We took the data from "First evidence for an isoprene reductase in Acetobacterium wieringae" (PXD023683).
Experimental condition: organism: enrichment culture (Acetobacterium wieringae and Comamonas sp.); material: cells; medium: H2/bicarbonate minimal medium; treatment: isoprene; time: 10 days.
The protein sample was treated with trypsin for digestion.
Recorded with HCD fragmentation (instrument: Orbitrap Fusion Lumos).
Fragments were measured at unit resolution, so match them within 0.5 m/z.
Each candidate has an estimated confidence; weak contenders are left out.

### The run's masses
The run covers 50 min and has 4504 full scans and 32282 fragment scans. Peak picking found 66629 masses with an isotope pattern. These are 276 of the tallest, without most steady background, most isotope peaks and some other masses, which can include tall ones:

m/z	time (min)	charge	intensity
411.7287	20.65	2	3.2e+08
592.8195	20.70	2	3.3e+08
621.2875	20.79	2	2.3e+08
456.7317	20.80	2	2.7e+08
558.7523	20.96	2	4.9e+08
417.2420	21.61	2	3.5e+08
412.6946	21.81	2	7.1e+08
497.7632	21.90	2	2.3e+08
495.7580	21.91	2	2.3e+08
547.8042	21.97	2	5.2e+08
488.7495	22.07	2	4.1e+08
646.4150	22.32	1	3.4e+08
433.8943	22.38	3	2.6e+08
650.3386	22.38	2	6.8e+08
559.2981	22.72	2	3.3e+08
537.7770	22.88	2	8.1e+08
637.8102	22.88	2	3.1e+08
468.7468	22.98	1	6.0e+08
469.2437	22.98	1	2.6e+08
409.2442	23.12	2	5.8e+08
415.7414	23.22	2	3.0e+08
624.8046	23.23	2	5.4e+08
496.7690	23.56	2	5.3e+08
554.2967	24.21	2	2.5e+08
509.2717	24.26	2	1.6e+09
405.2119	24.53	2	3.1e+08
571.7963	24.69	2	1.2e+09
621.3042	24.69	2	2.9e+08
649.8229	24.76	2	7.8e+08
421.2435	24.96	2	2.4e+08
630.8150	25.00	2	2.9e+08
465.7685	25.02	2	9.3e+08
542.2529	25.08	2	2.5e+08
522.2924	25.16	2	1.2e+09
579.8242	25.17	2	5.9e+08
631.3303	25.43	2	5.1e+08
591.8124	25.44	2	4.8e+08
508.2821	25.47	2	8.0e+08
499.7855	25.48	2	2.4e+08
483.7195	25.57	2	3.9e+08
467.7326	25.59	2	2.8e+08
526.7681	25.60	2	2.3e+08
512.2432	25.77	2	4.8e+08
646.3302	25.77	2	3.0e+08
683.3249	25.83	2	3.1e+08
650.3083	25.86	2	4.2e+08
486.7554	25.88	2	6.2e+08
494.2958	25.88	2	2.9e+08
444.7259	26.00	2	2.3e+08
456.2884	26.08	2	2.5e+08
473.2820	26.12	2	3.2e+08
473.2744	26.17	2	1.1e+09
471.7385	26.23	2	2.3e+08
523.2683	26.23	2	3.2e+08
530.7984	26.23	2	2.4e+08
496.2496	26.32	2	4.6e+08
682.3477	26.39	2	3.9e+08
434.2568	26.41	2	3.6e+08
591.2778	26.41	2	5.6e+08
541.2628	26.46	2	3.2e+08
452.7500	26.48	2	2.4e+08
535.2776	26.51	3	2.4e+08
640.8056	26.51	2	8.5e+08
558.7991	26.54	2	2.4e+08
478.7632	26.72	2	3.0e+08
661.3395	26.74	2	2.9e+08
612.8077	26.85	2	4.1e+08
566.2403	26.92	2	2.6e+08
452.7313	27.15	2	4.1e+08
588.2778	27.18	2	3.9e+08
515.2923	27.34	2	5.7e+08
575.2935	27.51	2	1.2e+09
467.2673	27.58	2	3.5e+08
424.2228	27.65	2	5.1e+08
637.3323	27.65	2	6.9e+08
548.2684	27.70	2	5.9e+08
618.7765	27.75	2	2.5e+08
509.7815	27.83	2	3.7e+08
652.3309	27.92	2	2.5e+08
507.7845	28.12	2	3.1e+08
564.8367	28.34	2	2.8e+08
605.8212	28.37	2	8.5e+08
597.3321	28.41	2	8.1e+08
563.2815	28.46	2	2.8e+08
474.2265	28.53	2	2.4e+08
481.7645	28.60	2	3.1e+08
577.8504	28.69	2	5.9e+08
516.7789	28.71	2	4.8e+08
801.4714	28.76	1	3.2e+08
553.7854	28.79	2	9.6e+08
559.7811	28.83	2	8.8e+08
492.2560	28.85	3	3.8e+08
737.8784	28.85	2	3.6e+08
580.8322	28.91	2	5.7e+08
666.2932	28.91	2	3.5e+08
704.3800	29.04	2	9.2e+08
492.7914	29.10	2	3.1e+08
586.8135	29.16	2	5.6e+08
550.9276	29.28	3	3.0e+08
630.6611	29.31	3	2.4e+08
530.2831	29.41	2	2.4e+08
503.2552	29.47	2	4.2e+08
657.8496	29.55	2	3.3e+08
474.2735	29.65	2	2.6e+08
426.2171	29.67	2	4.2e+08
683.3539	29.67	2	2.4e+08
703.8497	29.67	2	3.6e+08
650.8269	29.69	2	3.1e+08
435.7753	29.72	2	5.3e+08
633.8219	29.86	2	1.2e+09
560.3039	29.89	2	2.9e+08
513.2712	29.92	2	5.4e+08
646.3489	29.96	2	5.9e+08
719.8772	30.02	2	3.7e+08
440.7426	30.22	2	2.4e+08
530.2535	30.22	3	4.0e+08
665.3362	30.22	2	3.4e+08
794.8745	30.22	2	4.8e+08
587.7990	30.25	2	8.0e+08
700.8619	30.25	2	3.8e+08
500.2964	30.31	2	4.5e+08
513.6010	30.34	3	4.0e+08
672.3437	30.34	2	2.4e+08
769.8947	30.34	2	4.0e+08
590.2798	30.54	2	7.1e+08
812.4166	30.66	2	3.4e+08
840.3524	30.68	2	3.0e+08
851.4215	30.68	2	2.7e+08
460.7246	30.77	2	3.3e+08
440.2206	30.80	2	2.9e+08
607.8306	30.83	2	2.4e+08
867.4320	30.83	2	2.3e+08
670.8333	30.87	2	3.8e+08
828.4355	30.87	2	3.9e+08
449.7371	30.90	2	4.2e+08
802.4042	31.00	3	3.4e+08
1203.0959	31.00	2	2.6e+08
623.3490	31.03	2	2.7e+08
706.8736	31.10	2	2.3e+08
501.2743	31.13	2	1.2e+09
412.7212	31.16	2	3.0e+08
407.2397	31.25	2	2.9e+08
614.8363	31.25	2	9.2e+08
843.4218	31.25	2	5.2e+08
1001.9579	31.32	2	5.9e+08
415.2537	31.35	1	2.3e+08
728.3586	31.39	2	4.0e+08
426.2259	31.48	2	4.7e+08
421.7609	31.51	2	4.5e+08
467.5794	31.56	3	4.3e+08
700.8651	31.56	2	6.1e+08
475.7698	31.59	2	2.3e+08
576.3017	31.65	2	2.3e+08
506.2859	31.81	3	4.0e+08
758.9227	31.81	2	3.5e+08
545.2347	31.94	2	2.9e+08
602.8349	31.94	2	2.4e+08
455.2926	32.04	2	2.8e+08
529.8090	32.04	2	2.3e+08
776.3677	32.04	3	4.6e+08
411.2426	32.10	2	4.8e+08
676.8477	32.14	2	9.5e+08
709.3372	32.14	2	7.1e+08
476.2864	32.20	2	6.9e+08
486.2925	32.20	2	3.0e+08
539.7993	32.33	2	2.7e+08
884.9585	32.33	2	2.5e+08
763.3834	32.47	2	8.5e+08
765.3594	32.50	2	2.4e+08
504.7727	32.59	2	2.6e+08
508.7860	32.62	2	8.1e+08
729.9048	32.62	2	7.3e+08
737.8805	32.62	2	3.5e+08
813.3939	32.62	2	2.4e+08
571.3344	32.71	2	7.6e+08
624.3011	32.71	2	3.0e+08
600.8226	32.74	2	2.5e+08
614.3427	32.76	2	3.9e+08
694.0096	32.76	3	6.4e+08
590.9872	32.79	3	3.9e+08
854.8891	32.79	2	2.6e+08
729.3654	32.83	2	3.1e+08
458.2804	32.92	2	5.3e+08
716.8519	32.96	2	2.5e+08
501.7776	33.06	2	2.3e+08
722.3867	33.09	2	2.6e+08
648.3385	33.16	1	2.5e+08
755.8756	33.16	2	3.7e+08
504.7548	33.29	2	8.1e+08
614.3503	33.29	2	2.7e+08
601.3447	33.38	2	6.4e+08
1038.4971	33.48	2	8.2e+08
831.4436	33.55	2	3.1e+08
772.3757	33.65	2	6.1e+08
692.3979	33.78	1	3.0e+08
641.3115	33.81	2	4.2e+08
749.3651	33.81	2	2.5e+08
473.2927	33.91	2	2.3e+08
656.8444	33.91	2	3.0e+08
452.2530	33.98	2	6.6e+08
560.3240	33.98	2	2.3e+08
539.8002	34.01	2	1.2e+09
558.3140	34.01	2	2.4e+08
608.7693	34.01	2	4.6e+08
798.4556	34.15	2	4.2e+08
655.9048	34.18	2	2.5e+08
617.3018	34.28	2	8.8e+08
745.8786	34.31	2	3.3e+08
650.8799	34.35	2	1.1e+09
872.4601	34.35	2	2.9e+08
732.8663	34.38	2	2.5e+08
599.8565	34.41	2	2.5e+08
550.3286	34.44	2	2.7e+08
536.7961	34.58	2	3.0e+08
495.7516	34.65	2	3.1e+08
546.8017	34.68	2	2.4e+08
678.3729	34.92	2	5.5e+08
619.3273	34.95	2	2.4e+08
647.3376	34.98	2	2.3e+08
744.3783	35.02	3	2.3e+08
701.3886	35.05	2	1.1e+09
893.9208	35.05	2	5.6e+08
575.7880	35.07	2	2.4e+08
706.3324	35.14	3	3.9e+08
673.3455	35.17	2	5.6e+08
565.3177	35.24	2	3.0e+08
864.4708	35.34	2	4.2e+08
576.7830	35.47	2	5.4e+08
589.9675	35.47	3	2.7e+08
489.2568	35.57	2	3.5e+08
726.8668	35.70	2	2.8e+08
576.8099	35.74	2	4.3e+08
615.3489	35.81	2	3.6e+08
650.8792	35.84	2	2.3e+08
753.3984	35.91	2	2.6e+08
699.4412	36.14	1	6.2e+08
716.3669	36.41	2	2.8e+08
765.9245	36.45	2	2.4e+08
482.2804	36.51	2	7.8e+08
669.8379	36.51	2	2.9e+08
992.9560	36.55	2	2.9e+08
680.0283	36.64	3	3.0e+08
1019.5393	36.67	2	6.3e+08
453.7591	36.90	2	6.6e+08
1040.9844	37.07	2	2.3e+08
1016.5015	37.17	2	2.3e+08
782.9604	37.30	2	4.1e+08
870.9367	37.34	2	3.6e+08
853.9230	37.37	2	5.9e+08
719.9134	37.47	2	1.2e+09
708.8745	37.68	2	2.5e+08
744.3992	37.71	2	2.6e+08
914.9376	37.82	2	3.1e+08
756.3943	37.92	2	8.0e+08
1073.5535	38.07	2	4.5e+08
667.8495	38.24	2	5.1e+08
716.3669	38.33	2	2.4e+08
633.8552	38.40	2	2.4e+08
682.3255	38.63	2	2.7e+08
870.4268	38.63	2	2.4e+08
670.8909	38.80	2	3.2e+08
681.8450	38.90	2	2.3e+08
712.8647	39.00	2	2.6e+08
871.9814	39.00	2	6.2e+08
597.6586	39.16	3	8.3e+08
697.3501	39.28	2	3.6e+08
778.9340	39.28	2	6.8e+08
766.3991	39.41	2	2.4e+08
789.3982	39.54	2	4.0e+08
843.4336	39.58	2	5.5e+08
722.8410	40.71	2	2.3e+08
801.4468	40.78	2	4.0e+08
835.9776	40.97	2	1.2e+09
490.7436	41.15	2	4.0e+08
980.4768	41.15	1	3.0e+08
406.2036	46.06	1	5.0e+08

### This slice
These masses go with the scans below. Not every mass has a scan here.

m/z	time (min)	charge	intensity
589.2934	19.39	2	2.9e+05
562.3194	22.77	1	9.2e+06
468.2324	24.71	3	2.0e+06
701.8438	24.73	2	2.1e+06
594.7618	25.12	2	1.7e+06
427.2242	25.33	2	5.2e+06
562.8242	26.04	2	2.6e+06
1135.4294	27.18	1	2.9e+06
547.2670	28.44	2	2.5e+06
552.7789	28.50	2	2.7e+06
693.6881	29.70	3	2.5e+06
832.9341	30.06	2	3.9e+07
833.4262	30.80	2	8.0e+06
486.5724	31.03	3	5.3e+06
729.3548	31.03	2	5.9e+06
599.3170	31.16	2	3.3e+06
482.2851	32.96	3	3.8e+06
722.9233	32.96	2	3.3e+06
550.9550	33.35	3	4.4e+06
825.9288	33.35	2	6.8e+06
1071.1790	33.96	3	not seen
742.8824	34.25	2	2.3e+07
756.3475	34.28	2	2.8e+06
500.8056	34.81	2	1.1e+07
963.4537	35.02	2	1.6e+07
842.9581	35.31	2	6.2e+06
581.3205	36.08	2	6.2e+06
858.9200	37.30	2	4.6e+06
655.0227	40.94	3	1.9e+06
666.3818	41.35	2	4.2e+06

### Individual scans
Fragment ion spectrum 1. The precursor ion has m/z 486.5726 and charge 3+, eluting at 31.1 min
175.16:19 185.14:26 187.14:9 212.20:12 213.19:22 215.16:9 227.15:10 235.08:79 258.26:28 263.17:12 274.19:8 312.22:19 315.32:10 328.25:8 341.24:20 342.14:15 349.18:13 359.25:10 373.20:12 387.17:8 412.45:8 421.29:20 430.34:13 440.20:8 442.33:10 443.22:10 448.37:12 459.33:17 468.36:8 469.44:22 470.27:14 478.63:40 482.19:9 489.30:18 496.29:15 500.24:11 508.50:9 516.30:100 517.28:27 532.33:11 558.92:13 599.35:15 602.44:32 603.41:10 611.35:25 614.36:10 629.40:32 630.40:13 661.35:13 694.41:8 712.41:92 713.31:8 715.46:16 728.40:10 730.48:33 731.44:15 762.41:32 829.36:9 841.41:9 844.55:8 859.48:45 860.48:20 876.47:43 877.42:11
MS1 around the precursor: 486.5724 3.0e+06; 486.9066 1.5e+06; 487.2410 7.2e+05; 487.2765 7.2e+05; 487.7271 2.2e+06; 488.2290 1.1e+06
Sequence: DPETGVETLGFHR - confident
Assignments:
mz,ion
175.16,y(1)
312.22,y(2)
459.33,y(3)
516.30,y(4)
629.40,y(5)
730.48,y(6)
859.48,y(7)
430.34,y(7)++
508.50,y(9)++
558.92,y(10)++
213.19,b(2)
500.24,b(5)
599.35,b(6)
728.40,b(7)
829.36,b(8)
611.35,y(5)-H2O
482.19,b(5)-H2O
185.14,a(2)
517.28,y(4) iso1
630.40,y(5) iso1
731.44,y(6) iso1
860.48,y(7) iso1

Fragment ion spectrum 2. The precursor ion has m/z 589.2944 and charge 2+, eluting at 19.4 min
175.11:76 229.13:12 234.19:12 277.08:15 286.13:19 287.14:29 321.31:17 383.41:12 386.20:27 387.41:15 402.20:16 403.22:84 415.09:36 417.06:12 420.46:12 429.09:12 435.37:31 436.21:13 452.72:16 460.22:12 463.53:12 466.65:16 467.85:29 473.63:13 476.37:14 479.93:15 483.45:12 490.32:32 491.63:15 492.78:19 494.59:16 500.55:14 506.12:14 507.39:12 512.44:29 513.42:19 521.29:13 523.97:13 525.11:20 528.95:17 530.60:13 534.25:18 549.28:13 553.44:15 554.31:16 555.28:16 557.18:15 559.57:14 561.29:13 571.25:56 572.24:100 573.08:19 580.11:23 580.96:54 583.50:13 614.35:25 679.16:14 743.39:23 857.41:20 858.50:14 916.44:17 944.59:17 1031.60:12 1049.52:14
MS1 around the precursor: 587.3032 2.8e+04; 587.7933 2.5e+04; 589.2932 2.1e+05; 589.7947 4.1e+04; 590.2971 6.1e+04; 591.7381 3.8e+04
Sequence: SRQELENSSK - confident
Assignments:
mz,ion
234.19,y(2)
321.31,y(3)
435.37,y(4)
467.85,y(8)++
614.35,b(5)
743.39,b(6)
857.41,b(7)
944.59,b(8)
1031.60,b(9)
483.45,b(4)-H2O
436.21,y(4) iso1
858.50,b(7) iso1

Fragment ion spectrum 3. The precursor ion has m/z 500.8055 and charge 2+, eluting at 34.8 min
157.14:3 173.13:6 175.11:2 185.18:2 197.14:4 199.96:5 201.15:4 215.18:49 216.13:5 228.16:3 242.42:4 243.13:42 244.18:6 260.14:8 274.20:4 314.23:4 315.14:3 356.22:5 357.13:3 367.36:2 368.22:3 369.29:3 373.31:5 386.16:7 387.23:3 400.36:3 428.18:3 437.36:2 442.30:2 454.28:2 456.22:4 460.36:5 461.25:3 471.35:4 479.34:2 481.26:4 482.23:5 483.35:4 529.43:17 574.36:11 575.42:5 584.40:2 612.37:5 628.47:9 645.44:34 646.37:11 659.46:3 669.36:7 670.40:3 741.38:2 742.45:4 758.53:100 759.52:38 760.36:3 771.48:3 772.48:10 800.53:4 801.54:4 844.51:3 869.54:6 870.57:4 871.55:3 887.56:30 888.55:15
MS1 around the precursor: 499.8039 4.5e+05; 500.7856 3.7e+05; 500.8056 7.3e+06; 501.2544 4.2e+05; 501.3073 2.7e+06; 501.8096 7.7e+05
Sequence: LELANSLLK - confident
Assignments:
mz,ion
260.14,y(2)
373.31,y(3)
460.36,y(4)
574.36,y(5)
645.44,y(6)
758.53,y(7)
887.56,y(8)
243.13,b(2)
356.22,b(3)
628.47,b(6)
741.38,b(7)
442.30,y(4)-H2O
869.54,y(8)-H2O
215.18,a(2)
575.42,y(5) iso1
646.37,y(6) iso1
759.52,y(7) iso1
888.55,y(8) iso1

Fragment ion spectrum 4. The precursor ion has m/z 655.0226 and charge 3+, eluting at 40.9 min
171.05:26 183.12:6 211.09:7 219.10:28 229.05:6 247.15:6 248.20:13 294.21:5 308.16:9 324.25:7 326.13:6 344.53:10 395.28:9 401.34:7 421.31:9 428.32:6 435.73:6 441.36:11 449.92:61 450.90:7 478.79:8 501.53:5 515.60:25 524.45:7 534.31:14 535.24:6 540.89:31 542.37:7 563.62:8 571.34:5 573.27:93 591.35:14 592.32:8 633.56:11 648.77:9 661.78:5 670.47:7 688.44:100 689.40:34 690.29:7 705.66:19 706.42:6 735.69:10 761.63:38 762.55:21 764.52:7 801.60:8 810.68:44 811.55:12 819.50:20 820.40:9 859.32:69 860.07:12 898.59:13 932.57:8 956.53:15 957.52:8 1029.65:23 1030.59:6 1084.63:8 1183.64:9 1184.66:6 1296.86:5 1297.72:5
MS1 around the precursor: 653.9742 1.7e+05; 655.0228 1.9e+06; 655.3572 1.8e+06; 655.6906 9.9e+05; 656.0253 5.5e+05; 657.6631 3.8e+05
Sequence: DMPPIIIVQHMPPVFTK - confident
Assignments:
mz,ion
248.20,y(2)
395.28,y(3)
591.35,y(5)
688.44,y(6)
819.50,y(7)
956.53,y(8)
478.79,y(8)++
1084.63,y(9)
1183.64,y(10)
1296.86,y(11)
705.66,y(12)++
761.63,y(13)++
810.68,y(14)++
540.89,y(14)+++
859.32,y(15)++
247.15,b(2)
735.69,b(13)++
670.47,y(6)-H2O
229.05,b(2)-H2O
326.13,b(3)-H2O
219.10,a(2)
573.27,y(15)+++ or b(10)++
689.40,y(6) iso1
820.40,y(7) iso1
957.52,y(8) iso1
1184.66,y(10) iso1
1297.72,y(11) iso1

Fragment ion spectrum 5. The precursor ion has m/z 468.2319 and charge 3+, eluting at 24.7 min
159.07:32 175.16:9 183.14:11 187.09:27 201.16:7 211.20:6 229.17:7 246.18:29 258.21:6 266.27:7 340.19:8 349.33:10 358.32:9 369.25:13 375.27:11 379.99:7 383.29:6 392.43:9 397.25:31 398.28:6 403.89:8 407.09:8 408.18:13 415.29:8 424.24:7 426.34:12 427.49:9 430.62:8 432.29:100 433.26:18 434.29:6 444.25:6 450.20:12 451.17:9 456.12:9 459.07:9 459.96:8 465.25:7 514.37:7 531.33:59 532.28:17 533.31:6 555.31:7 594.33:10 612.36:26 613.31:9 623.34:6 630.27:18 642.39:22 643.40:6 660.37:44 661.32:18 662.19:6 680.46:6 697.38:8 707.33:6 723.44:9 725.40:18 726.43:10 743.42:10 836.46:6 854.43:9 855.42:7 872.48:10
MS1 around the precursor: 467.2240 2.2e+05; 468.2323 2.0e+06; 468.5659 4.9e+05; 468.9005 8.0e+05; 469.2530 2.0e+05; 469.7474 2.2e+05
Sequence: EGKEEGIEVGEAR - confident
Assignments:
mz,ion
175.16,y(1)
246.18,y(2)
375.27,y(3)
432.29,y(4)
531.33,y(5)
266.27,y(5)++
660.37,y(6)
187.09,b(2)
444.25,b(4)
630.27,b(6)
743.42,b(7)
872.48,b(8)
229.17,y(2)-NH3
514.37,y(5)-NH3
642.39,y(6)-H2O
555.31,b(5)-H2O
725.40,b(7)-H2O
854.43,b(8)-H2O
159.07,a(2)
433.26,y(4) iso1
532.28,y(5) iso1
643.40,y(6)-H2O iso1
661.32,y(6) iso1
726.43,b(7)-H2O iso1

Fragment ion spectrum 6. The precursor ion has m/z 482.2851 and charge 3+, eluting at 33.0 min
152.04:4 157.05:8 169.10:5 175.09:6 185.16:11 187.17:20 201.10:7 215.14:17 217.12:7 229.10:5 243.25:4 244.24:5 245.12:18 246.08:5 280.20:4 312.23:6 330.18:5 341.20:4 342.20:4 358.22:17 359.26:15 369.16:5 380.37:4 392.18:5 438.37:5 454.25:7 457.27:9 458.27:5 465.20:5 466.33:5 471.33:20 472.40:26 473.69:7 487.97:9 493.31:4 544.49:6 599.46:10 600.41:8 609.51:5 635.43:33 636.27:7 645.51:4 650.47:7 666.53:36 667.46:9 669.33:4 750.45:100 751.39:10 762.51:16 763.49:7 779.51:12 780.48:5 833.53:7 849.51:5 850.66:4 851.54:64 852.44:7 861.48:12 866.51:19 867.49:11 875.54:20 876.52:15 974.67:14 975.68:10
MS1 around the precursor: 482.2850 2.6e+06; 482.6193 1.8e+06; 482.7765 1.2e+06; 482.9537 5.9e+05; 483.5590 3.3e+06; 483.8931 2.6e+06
Sequence: IDEIVLYKPLNK - confident
Assignments:
mz,ion
599.46,y(5)
762.51,y(6)
875.54,y(7)
438.37,y(7)++
544.49,y(9)++
666.53,y(11)++
229.10,b(2)
358.22,b(3)
243.25,y(2)-H2O
201.10,a(2)
330.18,a(3)
471.33,y(4) or b(4)
487.97,y(8)++ or b(8)++
974.67,y(8) or b(8)
763.49,y(6) iso1

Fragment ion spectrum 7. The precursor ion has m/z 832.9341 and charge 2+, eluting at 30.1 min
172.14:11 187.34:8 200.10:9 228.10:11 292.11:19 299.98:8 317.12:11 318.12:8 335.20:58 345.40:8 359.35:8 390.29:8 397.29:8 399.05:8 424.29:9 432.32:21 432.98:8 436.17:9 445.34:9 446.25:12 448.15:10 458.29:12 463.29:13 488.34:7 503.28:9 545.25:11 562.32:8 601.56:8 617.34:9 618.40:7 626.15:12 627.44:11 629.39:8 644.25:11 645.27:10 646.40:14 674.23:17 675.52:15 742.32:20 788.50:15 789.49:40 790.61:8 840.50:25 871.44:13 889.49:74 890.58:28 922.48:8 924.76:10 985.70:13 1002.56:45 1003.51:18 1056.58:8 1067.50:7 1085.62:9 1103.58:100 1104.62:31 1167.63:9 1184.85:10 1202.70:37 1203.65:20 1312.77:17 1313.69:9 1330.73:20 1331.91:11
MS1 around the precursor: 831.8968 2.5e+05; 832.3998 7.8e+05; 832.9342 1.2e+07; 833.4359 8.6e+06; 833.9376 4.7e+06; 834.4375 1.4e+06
Sequence: NGYQVTITNGNASVVK - confident
Assignments:
mz,ion
345.40,y(3)
432.32,y(4)
503.28,y(5)
617.34,y(6)
788.50,y(8)
889.49,y(9)
1002.56,y(10)
1103.58,y(11)
1202.70,y(12)
1330.73,y(13)
172.14,b(2)
335.20,b(3)
463.29,b(4)
562.32,b(5)
228.10,y(2)-H2O
871.44,y(9)-H2O
1085.62,y(11)-H2O
1312.77,y(13)-H2O
317.12,b(3)-H2O
446.25,b(4)-NH3
545.25,b(5)-NH3
646.40,b(6)-NH3
445.34,y(9)++ or b(4)-H2O
890.58,y(9) iso1
1003.51,y(10) iso1
1104.62,y(11) iso1
1203.65,y(12) iso1
1331.91,y(13) iso1

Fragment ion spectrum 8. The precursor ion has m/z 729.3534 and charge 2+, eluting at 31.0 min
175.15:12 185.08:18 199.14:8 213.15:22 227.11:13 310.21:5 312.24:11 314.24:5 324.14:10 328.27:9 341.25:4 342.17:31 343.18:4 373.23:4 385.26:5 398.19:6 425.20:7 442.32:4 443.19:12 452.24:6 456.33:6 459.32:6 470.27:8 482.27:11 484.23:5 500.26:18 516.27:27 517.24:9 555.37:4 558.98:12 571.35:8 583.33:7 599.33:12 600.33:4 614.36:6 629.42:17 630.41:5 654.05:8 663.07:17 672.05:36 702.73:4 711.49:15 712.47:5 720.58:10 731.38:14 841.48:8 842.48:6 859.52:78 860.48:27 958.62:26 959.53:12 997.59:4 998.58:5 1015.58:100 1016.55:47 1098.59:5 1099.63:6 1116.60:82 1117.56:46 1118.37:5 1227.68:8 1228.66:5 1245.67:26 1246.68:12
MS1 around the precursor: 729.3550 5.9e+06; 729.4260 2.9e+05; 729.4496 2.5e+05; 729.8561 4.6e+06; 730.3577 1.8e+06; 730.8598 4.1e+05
The same neutral mass as scan 1, in a different charge state and at about the same time. Shared peaks include that scan's b(6), y(1), y(2), y(3), y(4), y(5), y(7) and y(10)++.
Sequence: DPETGVETLGFHR - confident
Assignments:
mz,ion
175.15,y(1)
312.24,y(2)
459.32,y(3)
516.27,y(4)
629.42,y(5)
859.52,y(7)
958.62,y(8)
1015.58,y(9)
1116.60,y(10)
558.98,y(10)++
1245.67,y(11)
672.05,y(12)++
213.15,b(2)
342.17,b(3)
443.19,b(4)
500.26,b(5)
599.33,b(6)
442.32,y(3)-NH3
841.48,y(7)-H2O
997.59,y(9)-H2O
998.58,y(9)-NH3
1098.59,y(10)-H2O
1099.63,y(10)-NH3
1227.68,y(11)-H2O
614.36,y(11)-H2O++
663.07,y(12)-H2O++
324.14,b(3)-H2O
425.20,b(4)-H2O
482.27,b(5)-H2O
185.08,a(2)
314.24,a(3)
571.35,a(6)
720.58,precursor-H2O++
517.24,y(4) iso1
600.33,b(6) iso1
630.41,y(5) iso1
860.48,y(7) iso1
959.53,y(8) iso1
1016.55,y(9) iso1
1117.56,y(10) iso1
1246.68,y(11) iso1

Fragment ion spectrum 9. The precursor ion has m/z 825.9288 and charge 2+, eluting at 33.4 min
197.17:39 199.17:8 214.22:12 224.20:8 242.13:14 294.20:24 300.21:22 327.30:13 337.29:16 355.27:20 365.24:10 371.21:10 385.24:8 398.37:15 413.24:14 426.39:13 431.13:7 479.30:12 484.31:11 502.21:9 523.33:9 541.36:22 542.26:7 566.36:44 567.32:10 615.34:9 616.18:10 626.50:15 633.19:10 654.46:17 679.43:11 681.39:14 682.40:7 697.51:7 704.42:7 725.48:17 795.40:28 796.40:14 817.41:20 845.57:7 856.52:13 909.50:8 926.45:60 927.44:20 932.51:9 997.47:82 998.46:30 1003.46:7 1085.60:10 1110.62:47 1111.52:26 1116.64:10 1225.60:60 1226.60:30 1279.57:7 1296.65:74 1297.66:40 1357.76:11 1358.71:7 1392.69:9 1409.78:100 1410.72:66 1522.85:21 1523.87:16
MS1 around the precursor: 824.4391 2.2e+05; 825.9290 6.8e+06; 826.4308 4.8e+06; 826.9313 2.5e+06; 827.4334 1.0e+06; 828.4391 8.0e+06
Sequence: KILADLAMNDSNAFK - confident
Assignments:
mz,ion
294.20,y(2)
365.24,y(3)
479.30,y(4)
566.36,y(5)
681.39,y(6)
795.40,y(7)
926.45,y(8)
997.47,y(9)
1110.62,y(10)
1225.60,y(11)
1296.65,y(12)
1409.78,y(13)
1522.85,y(14)
242.13,b(2)
355.27,b(3)
426.39,b(4)
541.36,b(5)
654.46,b(6)
725.48,b(7)
856.52,b(8)
1085.60,b(10)
1357.76,b(13)
679.43,b(13)++
909.50,y(8)-NH3
1279.57,y(12)-NH3
1392.69,y(13)-NH3
224.20,b(2)-H2O
337.29,b(3)-H2O
523.33,b(5)-H2O
214.22,a(2)
327.30,a(3)
626.50,a(6)
697.51,a(7)
398.37,a(4) or y(7)++
542.26,b(5) iso1
567.32,y(5) iso1
682.40,y(6) iso1
796.40,y(7) iso1
927.44,y(8) iso1
998.46,y(9) iso1
1111.52,y(10) iso1
1226.60,y(11) iso1
1297.66,y(12) iso1
1358.71,b(13) iso1
1410.72,y(13) iso1
1523.87,y(14) iso1

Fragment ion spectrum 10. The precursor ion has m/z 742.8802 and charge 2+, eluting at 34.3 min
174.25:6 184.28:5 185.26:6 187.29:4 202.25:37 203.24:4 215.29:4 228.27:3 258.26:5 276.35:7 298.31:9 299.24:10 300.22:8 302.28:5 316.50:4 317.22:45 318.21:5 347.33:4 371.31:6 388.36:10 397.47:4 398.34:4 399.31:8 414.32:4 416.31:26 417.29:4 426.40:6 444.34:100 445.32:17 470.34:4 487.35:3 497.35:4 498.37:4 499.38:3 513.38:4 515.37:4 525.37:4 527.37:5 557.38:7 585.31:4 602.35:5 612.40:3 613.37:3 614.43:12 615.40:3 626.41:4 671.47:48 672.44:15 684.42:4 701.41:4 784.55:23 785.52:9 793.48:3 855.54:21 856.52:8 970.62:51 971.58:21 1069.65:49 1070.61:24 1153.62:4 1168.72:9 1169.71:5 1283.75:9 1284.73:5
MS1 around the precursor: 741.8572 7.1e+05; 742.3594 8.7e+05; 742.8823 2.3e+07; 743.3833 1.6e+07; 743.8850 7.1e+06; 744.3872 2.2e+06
Sequence: NSDVVDALGGLPAEK - confident
Assignments:
mz,ion
276.35,y(2)
347.33,y(3)
444.34,y(4)
557.38,y(5)
614.43,y(6)
671.47,y(7)
784.55,y(8)
855.54,y(9)
970.62,y(10)
1069.65,y(11)
1168.72,y(12)
1283.75,y(13)
202.25,b(2)
317.22,b(3)
416.31,b(4)
515.37,b(5)
701.41,b(7)
258.26,y(2)-H2O
426.40,y(4)-H2O
184.28,b(2)-H2O
185.26,b(2)-NH3
299.24,b(3)-H2O
399.31,b(4)-NH3
497.35,b(5)-H2O
498.37,b(5)-NH3
612.40,b(6)-H2O
684.42,b(7)-NH3
174.25,a(2)
388.36,a(4)
487.35,a(5)
602.35,a(6)
417.29,b(4) iso1
445.32,y(4) iso1
615.40,y(6) iso1
672.44,y(7) iso1
785.52,y(8) iso1
856.52,y(9) iso1
971.58,y(10) iso1
1070.61,y(11) iso1
1169.71,y(12) iso1
1284.73,y(13) iso1

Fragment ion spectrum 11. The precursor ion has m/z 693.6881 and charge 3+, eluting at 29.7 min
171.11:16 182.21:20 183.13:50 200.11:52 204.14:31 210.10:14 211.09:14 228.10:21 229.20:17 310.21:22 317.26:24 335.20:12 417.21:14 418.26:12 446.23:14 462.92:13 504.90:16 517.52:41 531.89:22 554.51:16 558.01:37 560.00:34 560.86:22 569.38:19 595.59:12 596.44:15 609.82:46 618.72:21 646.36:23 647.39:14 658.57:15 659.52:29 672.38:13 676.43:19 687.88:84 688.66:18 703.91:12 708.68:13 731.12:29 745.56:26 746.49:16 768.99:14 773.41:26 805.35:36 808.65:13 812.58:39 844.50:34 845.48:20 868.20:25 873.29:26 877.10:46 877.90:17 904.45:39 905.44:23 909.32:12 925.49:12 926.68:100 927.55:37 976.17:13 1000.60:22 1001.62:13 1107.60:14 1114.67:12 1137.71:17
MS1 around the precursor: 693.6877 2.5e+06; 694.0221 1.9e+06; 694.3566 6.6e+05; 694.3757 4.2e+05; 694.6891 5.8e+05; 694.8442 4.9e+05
Sequence: QVVEYAHDHGVVVEAELGK - confident
Assignments:
mz,ion
204.14,y(2)
317.26,y(3)
446.23,y(4)
517.52,y(5)
646.36,y(6)
745.56,y(7)
844.50,y(8)
1000.60,y(10)
1137.71,y(11)
731.12,y(14)++
812.58,y(15)++
877.10,y(16)++
926.68,y(17)++
976.17,y(18)++
228.10,b(2)
211.09,b(2)-NH3
672.38,b(6)-H2O
560.00,b(10)-H2O++
808.65,b(15)-H2O++
200.11,a(2)
310.21,b(3)-NH3 or b(5)++
687.88,precursor-H2O+++
746.49,y(7) iso1
845.48,y(8) iso1
1001.62,y(10) iso1

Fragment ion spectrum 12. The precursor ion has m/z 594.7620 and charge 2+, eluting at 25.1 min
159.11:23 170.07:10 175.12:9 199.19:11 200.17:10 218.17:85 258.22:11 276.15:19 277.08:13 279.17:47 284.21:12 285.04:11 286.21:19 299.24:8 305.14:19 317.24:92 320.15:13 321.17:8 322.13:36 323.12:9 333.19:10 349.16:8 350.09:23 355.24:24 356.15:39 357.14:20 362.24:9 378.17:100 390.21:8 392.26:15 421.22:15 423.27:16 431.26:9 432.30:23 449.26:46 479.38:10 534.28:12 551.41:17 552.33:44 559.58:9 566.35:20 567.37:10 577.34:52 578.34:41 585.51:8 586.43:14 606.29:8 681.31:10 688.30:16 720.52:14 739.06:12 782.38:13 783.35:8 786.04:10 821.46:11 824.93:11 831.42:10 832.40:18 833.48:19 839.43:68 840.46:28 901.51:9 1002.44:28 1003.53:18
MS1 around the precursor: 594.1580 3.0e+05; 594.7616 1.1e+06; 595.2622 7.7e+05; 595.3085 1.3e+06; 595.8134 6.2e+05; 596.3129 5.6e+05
Sequence: WYGTDSSASSK - confident
Assignments:
mz,ion
392.26,y(4)
479.38,y(5)
566.35,y(6)
681.31,y(7)
782.38,y(8)
839.43,y(9)
1002.44,y(10)
350.09,b(2)
322.13,a(2)
783.35,y(8) iso1
840.46,y(9) iso1
1003.53,y(10) iso1

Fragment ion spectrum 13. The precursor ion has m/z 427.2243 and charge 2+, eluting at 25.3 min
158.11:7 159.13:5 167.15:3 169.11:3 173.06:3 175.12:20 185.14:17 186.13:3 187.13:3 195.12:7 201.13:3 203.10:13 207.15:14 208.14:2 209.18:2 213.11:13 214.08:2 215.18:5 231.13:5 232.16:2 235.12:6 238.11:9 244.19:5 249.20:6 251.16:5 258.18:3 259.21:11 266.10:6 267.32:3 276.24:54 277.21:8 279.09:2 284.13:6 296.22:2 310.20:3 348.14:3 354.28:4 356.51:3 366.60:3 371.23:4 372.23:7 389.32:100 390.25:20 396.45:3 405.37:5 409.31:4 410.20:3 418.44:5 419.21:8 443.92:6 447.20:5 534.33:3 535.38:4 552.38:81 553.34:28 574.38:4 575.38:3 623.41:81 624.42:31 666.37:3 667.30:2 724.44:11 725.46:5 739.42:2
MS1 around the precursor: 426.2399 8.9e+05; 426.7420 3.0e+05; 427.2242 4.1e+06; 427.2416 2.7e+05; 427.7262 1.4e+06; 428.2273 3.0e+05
Sequence: ETAYLTR - confident
Assignments:
mz,ion
175.12,y(1)
276.24,y(2)
389.32,y(3)
552.38,y(4)
623.41,y(5)
724.44,y(6)
231.13,b(2)
158.11,y(1)-NH3
258.18,y(2)-H2O
259.21,y(2)-NH3
372.23,y(3)-NH3
534.33,y(4)-H2O
535.38,y(4)-NH3
213.11,b(2)-H2O
284.13,b(3)-H2O
447.20,b(4)-H2O
203.10,a(2)
390.25,y(3) iso1
553.34,y(4) iso1
624.42,y(5) iso1
725.46,y(6) iso1

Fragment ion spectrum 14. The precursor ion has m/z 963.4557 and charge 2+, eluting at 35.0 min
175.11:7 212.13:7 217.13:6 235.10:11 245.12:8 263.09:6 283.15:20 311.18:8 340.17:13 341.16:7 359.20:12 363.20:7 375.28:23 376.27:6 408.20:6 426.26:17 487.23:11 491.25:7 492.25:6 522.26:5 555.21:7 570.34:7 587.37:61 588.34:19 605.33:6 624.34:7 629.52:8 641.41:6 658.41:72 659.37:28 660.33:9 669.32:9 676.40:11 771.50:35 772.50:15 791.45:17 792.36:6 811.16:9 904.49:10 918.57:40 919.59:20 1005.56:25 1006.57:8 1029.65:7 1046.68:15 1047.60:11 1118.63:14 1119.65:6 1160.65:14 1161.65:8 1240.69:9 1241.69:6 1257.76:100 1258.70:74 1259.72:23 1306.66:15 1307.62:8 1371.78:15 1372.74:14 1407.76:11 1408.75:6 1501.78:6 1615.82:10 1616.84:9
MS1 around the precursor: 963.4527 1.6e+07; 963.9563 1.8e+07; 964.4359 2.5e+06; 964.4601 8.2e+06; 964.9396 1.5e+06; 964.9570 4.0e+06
Sequence: FYDENPNQFIAPDSIR - confident
Assignments:
mz,ion
175.11,y(1)
375.28,y(3)
587.37,y(5)
658.41,y(6)
771.50,y(7)
918.57,y(8)
1046.68,y(9)
1160.65,y(10)
1257.76,y(11)
629.52,y(11)++
1371.78,y(12)
1615.82,y(14)
311.18,b(2)
426.26,b(3)
555.21,b(4)
669.32,b(5)
570.34,y(5)-NH3
1029.65,y(9)-NH3
1240.69,y(11)-NH3
408.20,b(3)-H2O
283.15,a(2)
376.27,y(3) iso1
588.34,y(5) iso1
659.37,y(6) iso1
772.50,y(7) iso1
919.59,y(8) iso1
1047.60,y(9) iso1
1161.65,y(10) iso1
1241.69,y(11)-NH3 iso1
1258.70,y(11) iso1
1372.74,y(12) iso1
1616.84,y(14) iso1

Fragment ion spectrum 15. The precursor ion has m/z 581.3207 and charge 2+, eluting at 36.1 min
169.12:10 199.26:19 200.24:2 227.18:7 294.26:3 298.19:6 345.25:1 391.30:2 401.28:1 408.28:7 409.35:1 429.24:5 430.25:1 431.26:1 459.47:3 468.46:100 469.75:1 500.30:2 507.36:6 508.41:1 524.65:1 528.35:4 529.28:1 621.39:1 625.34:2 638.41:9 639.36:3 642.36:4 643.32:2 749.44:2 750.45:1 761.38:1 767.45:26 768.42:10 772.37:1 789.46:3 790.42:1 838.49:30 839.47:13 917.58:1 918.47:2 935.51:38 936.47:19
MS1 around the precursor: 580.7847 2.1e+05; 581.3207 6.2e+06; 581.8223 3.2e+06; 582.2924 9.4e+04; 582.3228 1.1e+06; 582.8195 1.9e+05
Sequence: LLPAEMVNFK - confident
Assignments:
mz,ion
294.26,y(2)
408.28,y(3)
507.36,y(4)
638.41,y(5)
767.45,y(6)
838.49,y(7)
935.51,y(8)
468.46,y(8)++
227.18,b(2)
749.44,y(6)-H2O
459.47,y(8)-H2O++
199.26,a(2)
409.35,y(3) iso1
508.41,y(4) iso1
639.36,y(5) iso1
768.42,y(6) iso1
839.47,y(7) iso1
936.47,y(8) iso1

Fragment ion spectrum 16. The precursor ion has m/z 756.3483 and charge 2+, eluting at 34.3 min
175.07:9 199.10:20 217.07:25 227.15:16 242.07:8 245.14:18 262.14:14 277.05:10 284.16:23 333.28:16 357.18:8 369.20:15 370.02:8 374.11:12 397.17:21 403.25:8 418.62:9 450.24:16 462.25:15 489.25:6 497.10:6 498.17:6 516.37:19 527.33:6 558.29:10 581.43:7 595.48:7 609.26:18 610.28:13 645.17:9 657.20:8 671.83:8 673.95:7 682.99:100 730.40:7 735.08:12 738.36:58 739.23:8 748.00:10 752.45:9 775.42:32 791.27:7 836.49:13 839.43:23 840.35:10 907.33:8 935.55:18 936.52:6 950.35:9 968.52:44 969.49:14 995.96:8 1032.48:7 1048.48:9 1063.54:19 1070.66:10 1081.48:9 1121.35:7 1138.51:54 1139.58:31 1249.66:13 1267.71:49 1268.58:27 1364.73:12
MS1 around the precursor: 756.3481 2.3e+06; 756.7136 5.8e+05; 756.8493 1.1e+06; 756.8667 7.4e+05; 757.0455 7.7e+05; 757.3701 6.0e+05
Sequence: FPEGIETEFEADK - confident
Assignments:
mz,ion
262.14,y(2)
333.28,y(3)
462.25,y(4)
609.26,y(5)
738.36,y(6)
839.43,y(7)
968.52,y(8)
1081.48,y(9)
1138.51,y(10)
1267.71,y(11)
1364.73,y(12)
682.99,y(12)++
245.14,b(2)
374.11,b(3)
1063.54,y(9)-H2O
1249.66,y(11)-H2O
673.95,y(12)-H2O++
227.15,b(2)-H2O
357.18,b(3)-NH3
527.33,b(5)-NH3
1032.48,b(9)-H2O
217.07,a(2)
403.25,a(4)
516.37,a(5)
739.23,y(6) iso1
840.35,y(7) iso1
969.49,y(8) iso1
1139.58,y(10) iso1
1268.58,y(11) iso1

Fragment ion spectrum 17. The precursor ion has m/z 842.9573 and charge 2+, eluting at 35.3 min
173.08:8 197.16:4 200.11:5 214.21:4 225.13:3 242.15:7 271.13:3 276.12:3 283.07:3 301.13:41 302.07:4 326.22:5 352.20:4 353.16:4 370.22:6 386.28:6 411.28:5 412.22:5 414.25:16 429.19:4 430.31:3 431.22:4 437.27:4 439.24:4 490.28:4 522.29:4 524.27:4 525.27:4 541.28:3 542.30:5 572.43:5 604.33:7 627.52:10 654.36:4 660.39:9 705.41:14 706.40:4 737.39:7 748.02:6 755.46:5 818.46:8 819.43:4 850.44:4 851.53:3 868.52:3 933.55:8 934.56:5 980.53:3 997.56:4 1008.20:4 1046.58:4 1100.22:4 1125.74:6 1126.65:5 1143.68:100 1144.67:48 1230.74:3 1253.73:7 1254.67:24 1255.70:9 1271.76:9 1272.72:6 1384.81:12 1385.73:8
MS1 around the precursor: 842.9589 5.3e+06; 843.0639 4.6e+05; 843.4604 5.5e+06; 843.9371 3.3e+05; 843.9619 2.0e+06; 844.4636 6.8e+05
Sequence: TAQIQPLDITNTIEK - confident
Assignments:
mz,ion
276.12,y(2)
490.28,y(4)
604.33,y(5)
705.41,y(6)
818.46,y(7)
933.55,y(8)
1046.58,y(9)
1143.68,y(10)
572.43,y(10)++
1271.76,y(11)
1384.81,y(12)
173.08,b(2)
301.13,b(3)
414.25,b(4)
542.30,b(5)
980.53,b(9)
1253.73,y(11)-H2O
1254.67,y(11)-NH3
627.52,y(11)-H2O++
283.07,b(3)-H2O
524.27,b(5)-H2O
525.27,b(5)-NH3
850.44,b(8)-NH3
386.28,a(4)
706.40,y(6) iso1
819.43,y(7) iso1
934.56,y(8) iso1
1144.67,y(10) iso1
1255.70,y(11)-NH3 iso1
1272.72,y(11) iso1
1385.73,y(12) iso1

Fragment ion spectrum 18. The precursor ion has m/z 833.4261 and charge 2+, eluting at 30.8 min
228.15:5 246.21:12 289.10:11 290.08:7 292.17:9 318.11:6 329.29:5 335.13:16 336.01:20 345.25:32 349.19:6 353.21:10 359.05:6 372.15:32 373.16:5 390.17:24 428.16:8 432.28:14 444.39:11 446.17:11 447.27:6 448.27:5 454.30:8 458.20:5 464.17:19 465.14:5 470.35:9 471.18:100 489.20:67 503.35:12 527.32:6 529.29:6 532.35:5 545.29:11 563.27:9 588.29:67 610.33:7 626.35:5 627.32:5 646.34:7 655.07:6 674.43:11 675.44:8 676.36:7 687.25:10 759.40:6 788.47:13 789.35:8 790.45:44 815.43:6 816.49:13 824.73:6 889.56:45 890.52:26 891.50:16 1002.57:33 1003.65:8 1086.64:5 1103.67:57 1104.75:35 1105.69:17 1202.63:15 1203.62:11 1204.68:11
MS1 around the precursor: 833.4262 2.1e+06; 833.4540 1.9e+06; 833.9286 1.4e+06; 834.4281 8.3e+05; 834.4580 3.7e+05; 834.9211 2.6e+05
Against scan 7, this peptide measures about 0.98 Da heavier. Shared peaks include that scan's y(3), y(4), y(5), y(8), y(9), y(10), y(11) and y(12).
Sequence: N(deam)GYQVTITNGNASVVK - probable; alternatively NGYQ(deam)VTITNGNASVVK - unlikely
Localization is not certain.
Assignments, assuming the first:
mz,ion
246.21,y(2)
345.25,y(3)
432.28,y(4)
503.35,y(5)
674.43,y(7)
788.47,y(8)
889.56,y(9)
1002.57,y(10)
1103.67,y(11)
1202.63,y(12)
336.01,b(3)
464.17,b(4)
563.27,b(5)
228.15,y(2)-H2O
1086.64,y(11)-NH3
318.11,b(3)-H2O
446.17,b(4)-H2O
545.29,b(5)-H2O
646.34,b(6)-H2O
759.40,b(7)-H2O
465.14,b(4) iso1
789.35,y(8) iso1
890.52,y(9) iso1
1003.65,y(10) iso1
1104.75,y(11) iso1
1203.62,y(12) iso1

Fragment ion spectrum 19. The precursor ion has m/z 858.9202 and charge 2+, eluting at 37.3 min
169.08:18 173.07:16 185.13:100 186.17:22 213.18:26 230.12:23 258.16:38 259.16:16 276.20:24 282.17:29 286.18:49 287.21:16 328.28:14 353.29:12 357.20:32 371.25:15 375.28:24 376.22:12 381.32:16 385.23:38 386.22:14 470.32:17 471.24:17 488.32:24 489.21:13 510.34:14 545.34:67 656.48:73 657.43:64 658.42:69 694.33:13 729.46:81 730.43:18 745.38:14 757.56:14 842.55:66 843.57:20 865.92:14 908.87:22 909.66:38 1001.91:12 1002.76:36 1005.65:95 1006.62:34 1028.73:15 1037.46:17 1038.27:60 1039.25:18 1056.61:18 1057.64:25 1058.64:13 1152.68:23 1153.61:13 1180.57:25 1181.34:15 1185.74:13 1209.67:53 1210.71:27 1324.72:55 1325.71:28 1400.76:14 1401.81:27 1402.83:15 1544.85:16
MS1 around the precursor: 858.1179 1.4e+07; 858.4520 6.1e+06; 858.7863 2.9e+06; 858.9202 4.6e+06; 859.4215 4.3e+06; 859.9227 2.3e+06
Sequence: TAGYDGFYLAIGAQGGR - confident
Assignments:
mz,ion
488.32,y(5)
545.34,y(6)
658.42,y(7)
729.46,y(8)
842.55,y(9)
1005.65,y(10)
1152.68,y(11)
1209.67,y(12)
1324.72,y(13)
1544.85,y(15)
173.07,b(2)
230.12,b(3)
470.32,y(5)-H2O
471.24,y(5)-NH3
213.18,b(3)-NH3
375.28,b(4)-H2O
694.33,b(7)-H2O
1400.76,a(14)
730.43,y(8) iso1
843.57,y(9) iso1
1006.62,y(10) iso1
1153.61,y(11) iso1
1210.71,y(12) iso1
1325.71,y(13) iso1

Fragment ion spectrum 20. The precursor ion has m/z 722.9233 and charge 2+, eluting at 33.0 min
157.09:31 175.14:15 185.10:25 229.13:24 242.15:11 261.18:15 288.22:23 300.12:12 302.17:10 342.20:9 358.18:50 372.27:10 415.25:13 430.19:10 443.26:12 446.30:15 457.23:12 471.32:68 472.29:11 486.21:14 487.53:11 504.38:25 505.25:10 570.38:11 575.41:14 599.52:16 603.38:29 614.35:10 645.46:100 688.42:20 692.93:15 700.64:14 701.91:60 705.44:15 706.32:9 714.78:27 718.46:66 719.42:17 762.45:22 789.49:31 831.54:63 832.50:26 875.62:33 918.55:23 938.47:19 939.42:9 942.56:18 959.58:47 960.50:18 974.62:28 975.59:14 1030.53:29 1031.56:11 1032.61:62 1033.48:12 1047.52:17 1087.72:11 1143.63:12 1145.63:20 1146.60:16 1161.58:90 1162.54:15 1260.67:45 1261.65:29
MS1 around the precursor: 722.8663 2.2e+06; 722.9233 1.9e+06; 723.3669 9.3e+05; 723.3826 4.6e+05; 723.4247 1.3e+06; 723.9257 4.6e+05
Same neutral mass as scan 6, at another charge and at about the same time. Shared peaks include that scan's b(2), b(3), y(5), y(6) and y(7).
Sequence: IDEIVLYKPLNK - confident
Assignments:
mz,ion
261.18,y(2)
471.32,y(4)
599.52,y(5)
762.45,y(6)
875.62,y(7)
1087.72,y(9)
229.13,b(2)
358.18,b(3)
570.38,b(5)
443.26,a(4)
974.62,y(8) or b(8)
472.29,y(4) iso1

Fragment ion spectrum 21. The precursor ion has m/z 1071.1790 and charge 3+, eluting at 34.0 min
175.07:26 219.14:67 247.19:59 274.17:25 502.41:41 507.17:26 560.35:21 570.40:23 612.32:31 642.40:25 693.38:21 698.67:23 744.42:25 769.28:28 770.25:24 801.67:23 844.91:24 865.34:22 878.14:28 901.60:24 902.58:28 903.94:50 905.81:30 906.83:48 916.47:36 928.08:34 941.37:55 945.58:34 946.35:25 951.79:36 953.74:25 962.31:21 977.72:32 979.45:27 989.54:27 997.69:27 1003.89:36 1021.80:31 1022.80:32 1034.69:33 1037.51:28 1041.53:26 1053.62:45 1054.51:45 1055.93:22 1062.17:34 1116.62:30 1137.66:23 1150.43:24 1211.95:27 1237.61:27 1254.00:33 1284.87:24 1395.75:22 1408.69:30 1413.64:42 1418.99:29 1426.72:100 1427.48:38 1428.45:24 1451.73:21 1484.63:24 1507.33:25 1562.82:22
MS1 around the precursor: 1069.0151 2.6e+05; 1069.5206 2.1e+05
Sequence: unidentified

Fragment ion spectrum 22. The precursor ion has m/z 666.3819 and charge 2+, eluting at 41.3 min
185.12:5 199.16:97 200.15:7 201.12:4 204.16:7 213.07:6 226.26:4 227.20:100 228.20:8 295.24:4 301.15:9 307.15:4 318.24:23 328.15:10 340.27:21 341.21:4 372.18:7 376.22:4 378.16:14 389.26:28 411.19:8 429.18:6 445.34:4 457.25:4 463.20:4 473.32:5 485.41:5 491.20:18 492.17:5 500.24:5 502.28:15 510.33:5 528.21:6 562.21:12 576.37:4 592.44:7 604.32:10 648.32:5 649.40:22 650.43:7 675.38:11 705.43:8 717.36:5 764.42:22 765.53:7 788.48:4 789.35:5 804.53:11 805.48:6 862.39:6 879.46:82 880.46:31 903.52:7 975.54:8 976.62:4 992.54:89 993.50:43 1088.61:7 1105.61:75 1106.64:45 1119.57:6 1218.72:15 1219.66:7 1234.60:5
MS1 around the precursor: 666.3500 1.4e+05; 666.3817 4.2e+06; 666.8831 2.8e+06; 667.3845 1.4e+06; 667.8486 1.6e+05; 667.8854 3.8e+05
Sequence: ILIIDDFLANGK - confident
Assignments:
mz,ion
204.16,y(2)
318.24,y(3)
389.26,y(4)
502.28,y(5)
649.40,y(6)
764.42,y(7)
879.46,y(8)
992.54,y(9)
1105.61,y(10)
1218.72,y(11)
227.20,b(2)
340.27,b(3)
301.15,y(3)-NH3
372.18,y(4)-NH3
862.39,y(8)-NH3
975.54,y(9)-NH3
1088.61,y(10)-NH3
199.16,a(2)
650.43,y(6) iso1
765.53,y(7) iso1
880.46,y(8) iso1
976.62,y(9)-NH3 iso1
993.50,y(9) iso1
1106.64,y(10) iso1
1219.66,y(11) iso1

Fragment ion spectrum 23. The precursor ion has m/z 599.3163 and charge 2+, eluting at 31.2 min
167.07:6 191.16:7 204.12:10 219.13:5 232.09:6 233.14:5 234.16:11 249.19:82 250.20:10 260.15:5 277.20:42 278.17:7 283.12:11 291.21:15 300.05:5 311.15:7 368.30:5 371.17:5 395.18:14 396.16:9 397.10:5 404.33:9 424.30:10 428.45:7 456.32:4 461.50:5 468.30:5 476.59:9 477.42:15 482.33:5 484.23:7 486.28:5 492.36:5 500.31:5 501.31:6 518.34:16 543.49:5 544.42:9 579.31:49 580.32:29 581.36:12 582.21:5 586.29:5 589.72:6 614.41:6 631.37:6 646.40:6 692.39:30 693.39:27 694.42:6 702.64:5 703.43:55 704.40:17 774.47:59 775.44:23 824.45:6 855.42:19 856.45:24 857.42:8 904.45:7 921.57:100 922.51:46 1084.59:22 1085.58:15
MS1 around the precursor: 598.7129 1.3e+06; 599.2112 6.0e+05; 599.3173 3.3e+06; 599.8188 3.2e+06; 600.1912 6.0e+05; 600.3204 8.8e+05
Sequence: IYFAGQNISGK - confident
Assignments:
mz,ion
204.12,y(2)
291.21,y(3)
404.33,y(4)
518.34,y(5)
646.40,y(6)
703.43,y(7)
774.47,y(8)
921.57,y(9)
1084.59,y(10)
277.20,b(2)
424.30,b(3)
500.31,y(5)-H2O
501.31,y(5)-NH3
904.45,y(9)-NH3
477.42,b(4)-H2O
249.19,a(2)
704.40,y(7) iso1
775.44,y(8) iso1
922.51,y(9) iso1
1085.58,y(10) iso1

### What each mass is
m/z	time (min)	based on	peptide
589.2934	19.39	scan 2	SRQELENSSK
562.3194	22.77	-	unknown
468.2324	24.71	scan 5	EGKEEGIEVGEAR
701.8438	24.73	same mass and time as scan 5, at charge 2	EGKEEGIEVGEAR
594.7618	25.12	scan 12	WYGTDSSASSK
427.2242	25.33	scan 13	ETAYLTR
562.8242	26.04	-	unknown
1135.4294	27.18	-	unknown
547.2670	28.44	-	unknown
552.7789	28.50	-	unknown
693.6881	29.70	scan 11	QVVEYAHDHGVVVEAELGK
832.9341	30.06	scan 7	NGYQVTITNGNASVVK
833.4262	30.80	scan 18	N(deam)GYQVTITNGNASVVK (site uncertain)
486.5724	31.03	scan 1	DPETGVETLGFHR
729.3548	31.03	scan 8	DPETGVETLGFHR
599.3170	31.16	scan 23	IYFAGQNISGK
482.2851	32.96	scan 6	IDEIVLYKPLNK
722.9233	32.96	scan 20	IDEIVLYKPLNK
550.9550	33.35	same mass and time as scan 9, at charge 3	KILADLAMNDSNAFK
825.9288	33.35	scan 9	KILADLAMNDSNAFK
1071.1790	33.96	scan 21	unknown
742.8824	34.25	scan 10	NSDVVDALGGLPAEK
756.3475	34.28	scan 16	FPEGIETEFEADK
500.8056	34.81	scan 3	LELANSLLK
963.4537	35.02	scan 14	FYDENPNQFIAPDSIR
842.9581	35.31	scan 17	TAQIQPLDITNTIEK
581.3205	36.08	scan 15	LLPAEMVNFK
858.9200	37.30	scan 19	TAGYDGFYLAIGAQGGR
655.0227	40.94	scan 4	DMPPIIIVQHMPPVFTK
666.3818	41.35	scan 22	ILIIDDFLANGK